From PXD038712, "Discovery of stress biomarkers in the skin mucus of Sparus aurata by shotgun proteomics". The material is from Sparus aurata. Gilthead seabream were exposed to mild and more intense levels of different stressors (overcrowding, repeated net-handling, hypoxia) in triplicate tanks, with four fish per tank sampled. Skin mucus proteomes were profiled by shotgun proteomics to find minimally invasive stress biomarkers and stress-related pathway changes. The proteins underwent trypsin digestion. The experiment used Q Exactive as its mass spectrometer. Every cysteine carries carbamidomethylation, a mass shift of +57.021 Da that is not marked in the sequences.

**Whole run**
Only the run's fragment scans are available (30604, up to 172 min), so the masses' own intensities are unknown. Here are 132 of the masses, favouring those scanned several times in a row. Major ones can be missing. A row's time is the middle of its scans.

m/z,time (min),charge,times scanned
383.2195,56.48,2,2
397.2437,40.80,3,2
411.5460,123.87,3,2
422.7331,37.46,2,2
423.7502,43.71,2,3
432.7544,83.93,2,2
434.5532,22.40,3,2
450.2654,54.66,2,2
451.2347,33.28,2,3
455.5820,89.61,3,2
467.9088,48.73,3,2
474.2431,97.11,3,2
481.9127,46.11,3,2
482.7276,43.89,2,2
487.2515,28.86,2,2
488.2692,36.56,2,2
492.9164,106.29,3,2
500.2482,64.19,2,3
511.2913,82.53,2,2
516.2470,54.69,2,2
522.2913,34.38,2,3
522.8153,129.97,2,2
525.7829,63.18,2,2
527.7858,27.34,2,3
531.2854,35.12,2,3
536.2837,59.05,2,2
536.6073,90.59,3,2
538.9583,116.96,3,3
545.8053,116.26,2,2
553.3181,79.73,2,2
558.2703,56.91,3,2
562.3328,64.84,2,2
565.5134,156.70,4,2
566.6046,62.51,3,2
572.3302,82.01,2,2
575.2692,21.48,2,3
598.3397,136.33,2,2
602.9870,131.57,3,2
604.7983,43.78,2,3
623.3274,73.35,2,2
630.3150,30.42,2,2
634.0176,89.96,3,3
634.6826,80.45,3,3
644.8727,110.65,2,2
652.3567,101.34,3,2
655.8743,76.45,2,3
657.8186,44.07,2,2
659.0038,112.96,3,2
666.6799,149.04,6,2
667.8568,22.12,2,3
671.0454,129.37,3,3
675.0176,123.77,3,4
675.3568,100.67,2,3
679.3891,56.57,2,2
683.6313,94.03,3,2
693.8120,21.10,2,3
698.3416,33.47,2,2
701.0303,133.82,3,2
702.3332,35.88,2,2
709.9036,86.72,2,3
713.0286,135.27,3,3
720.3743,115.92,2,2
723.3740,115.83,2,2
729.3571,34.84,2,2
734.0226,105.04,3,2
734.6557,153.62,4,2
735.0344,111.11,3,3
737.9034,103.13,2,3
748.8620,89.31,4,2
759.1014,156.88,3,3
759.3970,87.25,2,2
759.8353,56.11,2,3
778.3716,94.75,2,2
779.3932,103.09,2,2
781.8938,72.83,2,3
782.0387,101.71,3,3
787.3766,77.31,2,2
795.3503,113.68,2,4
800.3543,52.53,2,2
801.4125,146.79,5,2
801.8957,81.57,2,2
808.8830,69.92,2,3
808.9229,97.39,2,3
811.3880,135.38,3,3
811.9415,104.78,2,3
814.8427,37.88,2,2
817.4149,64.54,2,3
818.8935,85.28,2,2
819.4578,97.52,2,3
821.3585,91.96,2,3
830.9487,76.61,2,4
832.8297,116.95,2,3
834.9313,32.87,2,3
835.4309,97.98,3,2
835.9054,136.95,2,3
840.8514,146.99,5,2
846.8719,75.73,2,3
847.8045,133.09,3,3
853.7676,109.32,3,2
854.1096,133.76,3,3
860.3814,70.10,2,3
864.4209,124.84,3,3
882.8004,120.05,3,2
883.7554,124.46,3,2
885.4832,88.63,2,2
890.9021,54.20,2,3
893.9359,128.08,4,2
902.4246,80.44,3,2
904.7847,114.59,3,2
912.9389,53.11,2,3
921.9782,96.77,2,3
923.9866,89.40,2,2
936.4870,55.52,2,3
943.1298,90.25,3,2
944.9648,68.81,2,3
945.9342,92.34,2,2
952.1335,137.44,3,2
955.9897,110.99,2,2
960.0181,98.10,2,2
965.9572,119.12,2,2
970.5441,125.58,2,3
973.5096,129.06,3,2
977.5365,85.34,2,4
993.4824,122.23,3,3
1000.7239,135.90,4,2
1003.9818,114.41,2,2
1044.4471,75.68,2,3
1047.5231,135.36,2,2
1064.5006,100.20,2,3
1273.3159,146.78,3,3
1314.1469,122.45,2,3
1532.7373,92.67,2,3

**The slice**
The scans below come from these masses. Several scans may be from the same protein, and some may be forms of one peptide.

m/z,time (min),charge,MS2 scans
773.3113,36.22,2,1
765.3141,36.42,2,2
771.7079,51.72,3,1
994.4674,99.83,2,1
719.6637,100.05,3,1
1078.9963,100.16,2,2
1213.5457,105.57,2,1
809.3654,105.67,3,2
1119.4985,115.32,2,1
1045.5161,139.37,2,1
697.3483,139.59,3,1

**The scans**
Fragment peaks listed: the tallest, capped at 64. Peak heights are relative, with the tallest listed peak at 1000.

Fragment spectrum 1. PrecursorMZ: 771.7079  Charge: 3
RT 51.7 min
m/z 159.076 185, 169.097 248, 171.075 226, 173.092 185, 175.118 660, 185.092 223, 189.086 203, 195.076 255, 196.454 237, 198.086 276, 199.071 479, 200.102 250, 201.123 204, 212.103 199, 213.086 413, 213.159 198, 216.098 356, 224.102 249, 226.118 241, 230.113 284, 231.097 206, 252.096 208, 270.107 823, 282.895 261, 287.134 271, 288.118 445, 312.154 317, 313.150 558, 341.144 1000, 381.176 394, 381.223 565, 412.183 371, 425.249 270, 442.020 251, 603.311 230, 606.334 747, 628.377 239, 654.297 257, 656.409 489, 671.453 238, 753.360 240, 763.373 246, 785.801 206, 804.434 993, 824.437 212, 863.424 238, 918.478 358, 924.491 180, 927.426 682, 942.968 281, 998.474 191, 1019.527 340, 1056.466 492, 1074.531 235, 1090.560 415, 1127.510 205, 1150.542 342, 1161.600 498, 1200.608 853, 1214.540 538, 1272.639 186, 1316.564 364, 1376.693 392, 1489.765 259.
First choice: ESAAAGSSYLSQAATNPTPQPHK [90%]
Protein: Zinc finger protein 687a (ZNF687, A0A671X2G0)
Marked peaks: 341.144 is b4-H2O, 804.434 is y7, 270.107 is b3-H2O, 606.334 is y5, 381.223 is y3, 313.150 is int TNP, 1161.600 is y11, 199.071 is b2-H2O, 288.118 is b3, 1090.560 is y10, 1376.693 is y13, 412.183 is b5-H2O, 918.478 is y8, 216.098 is int AGS, 1019.527 is y9, 230.113 is int SAA, 198.086 is int AGS-H2O, 287.134 is int SQA, 1489.765 is y14, 200.102 is int AAG, 189.086 is a2, 212.103 is int SAA-H2O, 1272.639 is y12-NH3

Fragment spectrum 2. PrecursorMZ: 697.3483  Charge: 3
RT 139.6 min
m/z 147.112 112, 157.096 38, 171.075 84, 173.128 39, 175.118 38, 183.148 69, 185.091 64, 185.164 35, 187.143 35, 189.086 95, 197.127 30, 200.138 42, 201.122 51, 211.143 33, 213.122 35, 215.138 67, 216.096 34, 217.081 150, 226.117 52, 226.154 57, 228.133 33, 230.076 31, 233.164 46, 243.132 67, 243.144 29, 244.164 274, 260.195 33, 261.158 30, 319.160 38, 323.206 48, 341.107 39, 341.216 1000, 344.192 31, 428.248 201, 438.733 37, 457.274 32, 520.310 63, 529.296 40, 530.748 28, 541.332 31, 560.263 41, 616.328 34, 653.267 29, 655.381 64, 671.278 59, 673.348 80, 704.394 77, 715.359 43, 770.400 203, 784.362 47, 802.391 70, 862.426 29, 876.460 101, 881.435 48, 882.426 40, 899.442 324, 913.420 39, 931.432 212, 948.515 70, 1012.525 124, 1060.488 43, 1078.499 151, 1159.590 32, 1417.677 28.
First choice: TDTNKIEEFLEDNLSPPK [99%]
Protein: Chloride intracellular channel protein (CLIC1, A0A671WYM6)
Marked peaks: 341.216 is y3, 899.442 is y8, 244.164 is y2, 931.432 is b8, 770.400 is y7, 428.248 is y4, 1078.499 is b9, 217.081 is b2, 1012.525 is y9, 147.112 is y1, 189.086 is a2, 673.348 is b6, 802.391 is b7, 243.132 is int IE, 215.138 is int IE-CO, 185.091 is int SP, 226.154 is y2-H2O, 201.122 is int LS, 881.435 is y8-H2O, 323.206 is y3-H2O, 233.164 is int FL-CO, 1060.488 is b9-H2O, 200.138 is int NL-CO, 560.263 is b5, 913.420 is b8-H2O, 173.128 is int LS-CO, 157.096 is int SP-CO, 216.096 is int TN, 228.133 is int NL, 1159.590 is y10, 457.274 is int TNKI, 230.076 is int DN, 344.192 is int TNK, 541.332 is y5, 261.158 is int FL, 243.144 is int NK, 1417.677 is y12, 530.748 is b9-H2O^2+

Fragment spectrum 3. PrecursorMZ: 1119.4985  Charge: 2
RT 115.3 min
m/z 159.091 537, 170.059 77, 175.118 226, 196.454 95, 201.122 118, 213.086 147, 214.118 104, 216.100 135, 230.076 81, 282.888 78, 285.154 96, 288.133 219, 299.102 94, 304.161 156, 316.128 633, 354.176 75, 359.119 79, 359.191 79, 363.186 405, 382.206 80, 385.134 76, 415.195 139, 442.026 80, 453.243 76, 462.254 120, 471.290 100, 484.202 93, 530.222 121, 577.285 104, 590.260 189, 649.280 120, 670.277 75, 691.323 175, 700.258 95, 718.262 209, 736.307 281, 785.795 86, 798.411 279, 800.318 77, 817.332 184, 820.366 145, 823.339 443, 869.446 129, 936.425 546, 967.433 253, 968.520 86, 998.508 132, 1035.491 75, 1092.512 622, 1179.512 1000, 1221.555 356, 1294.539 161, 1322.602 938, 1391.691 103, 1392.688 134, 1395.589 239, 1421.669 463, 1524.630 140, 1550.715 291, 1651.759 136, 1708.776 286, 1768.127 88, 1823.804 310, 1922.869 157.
First choice: WEVDGTEVTEGVLSSSEEER [90%]
Protein: Ig-like domain-containing protein (A0A671V7A3)
Marked peaks: 1322.602 is y12, 316.128 is b2, 1092.512 is y10, 936.425 is y8, 159.091 is immonium W, 1421.669 is y13, 823.339 is y7, 1221.555 is y11, 1823.804 is y17, 1550.715 is y14, 1708.776 is y16, 736.307 is y6, 175.118 is y1, 288.133 is a2, 817.332 is b7, 1922.869 is y18, 304.161 is y2, 415.195 is b3, 1651.759 is y15, 530.222 is b4, 649.280 is y5, 201.122 is int VT, 1035.491 is y9, 670.277 is b6-H2O

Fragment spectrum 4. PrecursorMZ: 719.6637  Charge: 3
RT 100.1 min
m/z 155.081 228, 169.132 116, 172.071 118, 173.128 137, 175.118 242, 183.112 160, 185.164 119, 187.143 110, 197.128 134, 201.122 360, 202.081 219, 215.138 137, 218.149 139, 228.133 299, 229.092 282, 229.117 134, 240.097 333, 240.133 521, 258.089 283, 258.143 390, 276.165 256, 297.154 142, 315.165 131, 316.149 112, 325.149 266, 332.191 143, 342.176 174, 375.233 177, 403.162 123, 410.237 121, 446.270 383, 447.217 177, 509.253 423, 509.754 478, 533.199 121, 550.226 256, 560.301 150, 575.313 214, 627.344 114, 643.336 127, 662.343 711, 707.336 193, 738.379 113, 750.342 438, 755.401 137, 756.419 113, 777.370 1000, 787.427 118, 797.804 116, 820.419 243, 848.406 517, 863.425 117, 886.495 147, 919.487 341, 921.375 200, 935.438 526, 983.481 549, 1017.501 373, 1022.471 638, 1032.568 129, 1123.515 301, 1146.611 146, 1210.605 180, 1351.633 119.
First choice: GSLMGCSIDITSSADSEAVTR [99%]
Protein: Calpain-2 catalytic subunit (CAPN2, A0A671TE09)
Marked peaks: 777.370 is y7, 662.343 is y6, 1022.471 is y10, 935.438 is y9, 240.133 is b3-H2O, 848.406 is y8, 258.143 is b3, 446.270 is y4, 1123.515 is y11, 276.165 is y2, 175.118 is y1, 575.313 is y5, 921.375 is b9, 375.233 is y3, 1351.633 is y13, 316.149 is int SID
Probable second peptide in the scan: INGGIYLM(ox)IDNAK/2 at m/z 719.37, with 218.149 is y2, 228.133 is b2, 332.191 is y3, 342.176 is b4, 447.217 is y4, 560.301 is y5, 707.336 is y6, 820.419 is y7, 983.481 is y8, 1210.605 is y11

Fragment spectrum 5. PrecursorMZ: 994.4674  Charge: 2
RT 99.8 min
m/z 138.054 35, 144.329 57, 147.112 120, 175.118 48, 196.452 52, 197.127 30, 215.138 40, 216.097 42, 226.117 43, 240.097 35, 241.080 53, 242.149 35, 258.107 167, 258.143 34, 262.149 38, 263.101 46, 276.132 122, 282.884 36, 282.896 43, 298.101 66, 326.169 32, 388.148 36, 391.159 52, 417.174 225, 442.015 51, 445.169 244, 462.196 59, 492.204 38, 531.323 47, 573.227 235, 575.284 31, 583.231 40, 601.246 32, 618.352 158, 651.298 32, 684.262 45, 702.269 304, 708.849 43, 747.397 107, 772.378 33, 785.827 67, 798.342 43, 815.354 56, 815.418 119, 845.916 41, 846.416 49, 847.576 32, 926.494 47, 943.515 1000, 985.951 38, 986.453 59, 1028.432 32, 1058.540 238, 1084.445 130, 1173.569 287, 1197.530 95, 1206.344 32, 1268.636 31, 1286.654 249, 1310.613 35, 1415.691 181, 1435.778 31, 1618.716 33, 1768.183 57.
First choice: (pyro)-QADFQELDDPVESRVEK [99%]
Protein: Calpain-2 catalytic subunit (CAPN2, A0A671TE09)
Marked peaks: 943.515 is y8, 702.269 is b6, 1173.569 is y10, 1286.654 is y11, 445.169 is b4, 1058.540 is y9, 573.227 is b5, 417.174 is a4, 1415.691 is y12, 258.107 is int QE, 618.352 is y5, 276.132 is int FQ, 147.112 is y1, 747.397 is y6, 298.101 is b3, 986.453 is parent-NH3^2+ isotope, 462.196 is int ADFQ, 815.354 is b7, 391.159 is int DFQ, 846.416 is y14^2+ isotope, 926.494 is y8-NH3, 531.323 is y4, 263.101 is int DF, 684.262 is b6-H2O, 798.342 is b14-H2O^2+, 845.916 is y14^2+, 985.951 is parent-NH3^2+, 240.097 is int QE-H2O, 258.143 is y2-H2O, 772.378 is y13^2+, 326.169 is int PVE, 1268.636 is y11-H2O, 197.127 is int PV

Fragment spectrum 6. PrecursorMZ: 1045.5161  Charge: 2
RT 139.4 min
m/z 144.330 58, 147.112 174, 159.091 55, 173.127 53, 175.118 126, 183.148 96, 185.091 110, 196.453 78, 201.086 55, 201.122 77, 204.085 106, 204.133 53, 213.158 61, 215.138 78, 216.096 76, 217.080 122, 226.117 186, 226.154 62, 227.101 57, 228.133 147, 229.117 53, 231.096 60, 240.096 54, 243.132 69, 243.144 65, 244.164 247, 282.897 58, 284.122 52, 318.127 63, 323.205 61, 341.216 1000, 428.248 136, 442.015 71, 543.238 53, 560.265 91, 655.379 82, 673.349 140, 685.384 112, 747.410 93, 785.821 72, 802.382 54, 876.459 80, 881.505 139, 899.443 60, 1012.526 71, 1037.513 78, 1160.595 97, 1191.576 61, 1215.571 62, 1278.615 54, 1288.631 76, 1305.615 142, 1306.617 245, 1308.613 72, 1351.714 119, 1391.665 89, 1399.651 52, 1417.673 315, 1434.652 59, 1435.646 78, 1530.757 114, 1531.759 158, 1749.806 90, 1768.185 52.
The same neutral mass as scan 2, in a different charge state and at about the same time. Recurring here: that scan's b7, y1, y2, y3, y4, y8, y9 and y12.
First choice: TDTNKIEEFLEDNLSPPK [99%]
Protein: Chloride intracellular channel protein (CLIC1, A0A671WYM6)
Marked peaks: 341.216 is y3, 1417.673 is y12, 244.164 is y2, 147.112 is y1, 1531.759 is y13 isotope, 228.133 is int NL, 673.349 is b6, 428.248 is y4, 217.080 is b2, 1530.757 is y13, 185.091 is int SP, 560.265 is b5, 1749.806 is b15, 655.379 is y6, 1435.646 is b12, 215.138 is int IE-CO, 201.122 is int LS, 216.096 is int TN, 1288.631 is y11, 1012.526 is y9, 243.132 is int IE, 243.144 is int NK, 318.127 is b3, 226.154 is y2-H2O, 323.205 is y3-H2O, 1191.576 is b10, 899.443 is y8, 802.382 is b7, 543.238 is b5-NH3, 173.127 is int LS-CO, 1399.651 is y12-H2O

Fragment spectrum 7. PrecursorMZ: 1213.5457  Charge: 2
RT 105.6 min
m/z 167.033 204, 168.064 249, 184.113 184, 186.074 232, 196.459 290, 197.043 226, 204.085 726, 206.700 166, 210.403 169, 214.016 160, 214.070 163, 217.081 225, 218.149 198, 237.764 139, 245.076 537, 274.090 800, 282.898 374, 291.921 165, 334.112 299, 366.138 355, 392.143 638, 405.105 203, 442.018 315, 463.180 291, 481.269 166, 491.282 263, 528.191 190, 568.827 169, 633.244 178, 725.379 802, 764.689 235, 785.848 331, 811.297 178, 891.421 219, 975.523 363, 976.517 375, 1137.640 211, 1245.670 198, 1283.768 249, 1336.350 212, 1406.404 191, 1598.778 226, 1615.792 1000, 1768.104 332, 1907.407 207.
First choice: DEFASTCPADDEIHIAYSSVAK [90%]
Protein: Chloride intracellular channel protein (CLIC1, A0A671WYM6)
Marked peaks: 1615.792 is y15, 725.379 is y7, 392.143 is b3, 245.076 is b2, 975.523 is y9, 463.180 is b4, 491.282 is y5, 217.081 is a2, 218.149 is y2, 528.191 is int PADDE, 633.244 is b6-H2O

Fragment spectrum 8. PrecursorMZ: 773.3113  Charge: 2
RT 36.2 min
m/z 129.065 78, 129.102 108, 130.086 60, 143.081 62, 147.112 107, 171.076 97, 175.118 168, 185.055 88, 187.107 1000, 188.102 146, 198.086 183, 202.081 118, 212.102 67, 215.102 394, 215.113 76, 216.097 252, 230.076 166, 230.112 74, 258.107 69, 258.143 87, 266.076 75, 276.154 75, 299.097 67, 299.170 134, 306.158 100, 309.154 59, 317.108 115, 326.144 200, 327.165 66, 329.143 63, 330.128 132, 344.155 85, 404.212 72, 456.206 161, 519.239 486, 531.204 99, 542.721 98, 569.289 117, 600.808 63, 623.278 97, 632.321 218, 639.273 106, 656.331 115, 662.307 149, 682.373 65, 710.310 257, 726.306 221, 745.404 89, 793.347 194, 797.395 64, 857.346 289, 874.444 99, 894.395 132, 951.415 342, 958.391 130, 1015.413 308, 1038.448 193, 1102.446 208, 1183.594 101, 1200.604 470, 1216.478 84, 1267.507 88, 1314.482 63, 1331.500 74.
First choice: DVDNSGTM(ox)SSTEMR [90%]; else DVDNSGTMSSTEM(ox)R [10%]
The site of the modification is ambiguous.
Protein: Calpain-2 catalytic subunit (CAPN2, A0A671TE09)
Marked peaks (first sequence): 187.107 is a2, 215.102 is b2, 951.415 is y9-CH4SO, 1015.413 is y9, 857.346 is y7, 710.310 is y6, 1102.446 is y10, 793.347 is y7-CH4SO, 1038.448 is y10-CH4SO, 175.118 is y1, 894.395 is y8-CH4SO, 330.128 is b3, 958.391 is y8, 317.108 is int DNS, 306.158 is y2, 531.204 is b5, 542.721 is y10-H2O^2+, 623.278 is y5, 1216.478 is y11, 299.097 is int DNS-H2O, 329.143 is int VDN, 1314.482 is y12-NH3
Probable second peptide in the scan: NTQPTQEIIDQEK/2 at m/z 772.38, with 147.112 is y1, 216.097 is b2, 276.154 is y2, 344.155 is b3, 404.212 is y3, 519.239 is y4, 632.321 is y5, 745.404 is y6, 874.444 is y7, 1200.604 is y10

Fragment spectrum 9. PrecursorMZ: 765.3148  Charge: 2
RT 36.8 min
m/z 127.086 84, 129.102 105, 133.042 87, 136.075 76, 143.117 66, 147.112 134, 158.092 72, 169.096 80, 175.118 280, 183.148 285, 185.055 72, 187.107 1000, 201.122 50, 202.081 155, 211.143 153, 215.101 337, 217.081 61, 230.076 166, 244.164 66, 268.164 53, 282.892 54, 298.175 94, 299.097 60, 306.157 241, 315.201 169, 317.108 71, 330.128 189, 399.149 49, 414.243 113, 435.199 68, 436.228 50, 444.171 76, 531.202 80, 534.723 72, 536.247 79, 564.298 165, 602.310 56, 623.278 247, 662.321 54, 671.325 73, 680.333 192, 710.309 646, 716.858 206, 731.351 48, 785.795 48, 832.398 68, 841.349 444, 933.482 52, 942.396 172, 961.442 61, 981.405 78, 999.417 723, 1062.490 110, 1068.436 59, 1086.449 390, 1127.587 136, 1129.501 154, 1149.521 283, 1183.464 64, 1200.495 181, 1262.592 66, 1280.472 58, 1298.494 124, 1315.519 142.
Against scan 8, this peptide measures about 15.99 Da lighter. The peaks in common include that scan's b2, b3, b5, y1, y2, y5 and y6. Moved by the same mass: that scan's y7 to 841.349, y8 to 942.396, y9 to 999.417, y10 to 1086.449, y11 to 1200.495.
First choice: DVDNSGTMSSTEMR [99%]
Protein: Calpain-2 catalytic subunit (CAPN2, A0A671TE09)
Marked peaks: 187.107 is a2, 999.417 is y9, 710.309 is y6, 841.349 is y7, 1086.449 is y10, 215.101 is b2, 175.118 is y1, 623.278 is y5, 306.157 is y2, 330.128 is b3, 1200.495 is y11, 942.396 is y8, 230.076 is int DN, 202.081 is int NS, 1315.519 is y12, 1298.494 is y12-NH3, 531.202 is b5, 536.247 is y4, 981.405 is y9-H2O, 444.171 is b4, 534.723 is y10-H2O^2+, 158.092 is y1-NH3, 317.108 is int DNS, 435.199 is y3, 1183.464 is y11-NH3, 299.097 is int DNS-H2O, 1068.436 is y10-H2O

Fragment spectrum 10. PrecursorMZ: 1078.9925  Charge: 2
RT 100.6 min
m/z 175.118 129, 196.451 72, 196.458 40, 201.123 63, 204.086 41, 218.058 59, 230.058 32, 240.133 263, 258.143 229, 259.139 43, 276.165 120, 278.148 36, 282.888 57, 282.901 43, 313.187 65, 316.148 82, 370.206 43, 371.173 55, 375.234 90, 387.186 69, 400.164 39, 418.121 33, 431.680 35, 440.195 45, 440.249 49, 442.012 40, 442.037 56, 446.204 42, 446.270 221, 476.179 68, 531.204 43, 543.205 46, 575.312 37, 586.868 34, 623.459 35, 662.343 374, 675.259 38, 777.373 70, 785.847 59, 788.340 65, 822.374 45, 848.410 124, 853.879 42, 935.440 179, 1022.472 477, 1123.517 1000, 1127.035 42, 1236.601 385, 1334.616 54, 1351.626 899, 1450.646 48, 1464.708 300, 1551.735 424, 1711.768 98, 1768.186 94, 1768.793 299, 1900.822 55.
The same neutral mass as scan 4, in a different charge state and at about the same time. Shared peaks include that scan's y5, y6, y7, y8, y9, y10, y11 and y13.
First choice: GSLMGCSIDITSSADSEAVTR [99%]
Protein: Calpain-2 catalytic subunit (CAPN2, A0A671TE09)
Marked peaks: 1123.517 is y11, 1351.626 is y13, 1022.472 is y10, 1551.735 is y15, 1236.601 is y12, 662.343 is y6, 1464.708 is y14, 1768.793 is y17, 240.133 is b3-H2O, 258.143 is b3, 446.270 is y4, 935.440 is y9, 175.118 is y1, 848.410 is y8, 276.165 is y2, 1711.768 is y16, 375.234 is y3, 316.148 is int SID, 777.373 is y7, 387.186 is int SEAV, 476.179 is int CSID, 788.340 is b8-H2O, 201.123 is int SL, 218.058 is int GC, 371.173 is b4-H2O, 259.139 is y2-NH3, 446.204 is b5, 675.259 is b7-H2O, 575.312 is y5

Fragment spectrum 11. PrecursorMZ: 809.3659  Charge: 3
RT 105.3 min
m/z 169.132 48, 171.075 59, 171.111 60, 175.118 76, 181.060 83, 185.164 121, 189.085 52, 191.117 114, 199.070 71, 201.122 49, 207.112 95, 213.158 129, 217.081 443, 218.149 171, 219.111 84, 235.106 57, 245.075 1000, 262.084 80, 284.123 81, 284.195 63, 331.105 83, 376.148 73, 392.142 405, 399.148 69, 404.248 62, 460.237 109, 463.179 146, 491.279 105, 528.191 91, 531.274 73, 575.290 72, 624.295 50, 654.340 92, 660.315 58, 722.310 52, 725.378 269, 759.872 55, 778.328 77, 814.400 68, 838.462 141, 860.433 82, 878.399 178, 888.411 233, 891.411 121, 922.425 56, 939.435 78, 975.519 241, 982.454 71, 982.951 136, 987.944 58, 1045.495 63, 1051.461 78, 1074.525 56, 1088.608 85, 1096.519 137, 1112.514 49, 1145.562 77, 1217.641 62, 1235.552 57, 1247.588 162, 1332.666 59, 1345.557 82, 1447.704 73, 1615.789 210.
Same neutral mass as scan 7, in a different charge state and at about the same time. Recurring here: that scan's b2, b3, b4, y2, y5, y7, y9 and y15.
First choice: DEFASTCPADDEIHIAYSSVAK [99%]
Protein: Chloride intracellular channel protein (CLIC1, A0A671WYM6)
Marked peaks: 245.075 is b2, 217.081 is a2, 392.142 is b3, 725.378 is y7, 975.519 is y9, 888.411 is y16^2+, 1615.789 is y15, 218.149 is y2, 463.179 is b4, 838.462 is y8, 982.951 is y18^2+ isotope, 191.117 is int FA-CO, 491.279 is y5, 207.112 is int AY-CO, 654.340 is y6, 528.191 is int PADDE, 1088.608 is y10, 219.111 is int FA, 284.123 is int PAD, 262.084 is int TC, 1447.704 is y13, 982.454 is y18^2+, 399.148 is int PADD, 1217.641 is y11, 404.248 is y4, 171.111 is int VA, 1332.666 is y12, 171.075 is int ST-H2O, 235.106 is int AY, 759.872 is y14^2+, 189.085 is int ST, 201.122 is y2-NH3

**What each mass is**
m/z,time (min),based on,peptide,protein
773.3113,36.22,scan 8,DVDNSGTM(ox)SSTEMR (site uncertain),CAPN2
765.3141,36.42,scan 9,DVDNSGTMSSTEMR,CAPN2
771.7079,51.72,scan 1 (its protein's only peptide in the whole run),ESAAAGSSYLSQAATNPTPQPHK,ZNF687 (rests on one peptide)
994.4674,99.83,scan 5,(pyro)-QADFQELDDPVESRVEK,CAPN2
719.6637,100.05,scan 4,GSLMGCSIDITSSADSEAVTR,CAPN2
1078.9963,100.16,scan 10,GSLMGCSIDITSSADSEAVTR,CAPN2
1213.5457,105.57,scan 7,DEFASTCPADDEIHIAYSSVAK,CLIC1
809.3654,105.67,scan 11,DEFASTCPADDEIHIAYSSVAK,CLIC1
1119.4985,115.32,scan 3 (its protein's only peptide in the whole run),WEVDGTEVTEGVLSSSEEER,Ig-like domain-containing protein (A0A671V7A3) (rests on one peptide)
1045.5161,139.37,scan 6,TDTNKIEEFLEDNLSPPK,CLIC1
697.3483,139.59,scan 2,TDTNKIEEFLEDNLSPPK,CLIC1

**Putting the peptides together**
- Scans 2, 6, 7 and 11: 2 peptides of Chloride intracellular channel protein (CLIC1, A0A671WYM6). These scans cover residues 76-93 and 218-239 of its 244 residues.
- Scans 4, 5, 8, 9 and 10: 3 peptides of Calpain-2 catalytic subunit (CAPN2, A0A671TE09). These scans cover residues 236-256, 503-519 and 612-625 of its 691 residues.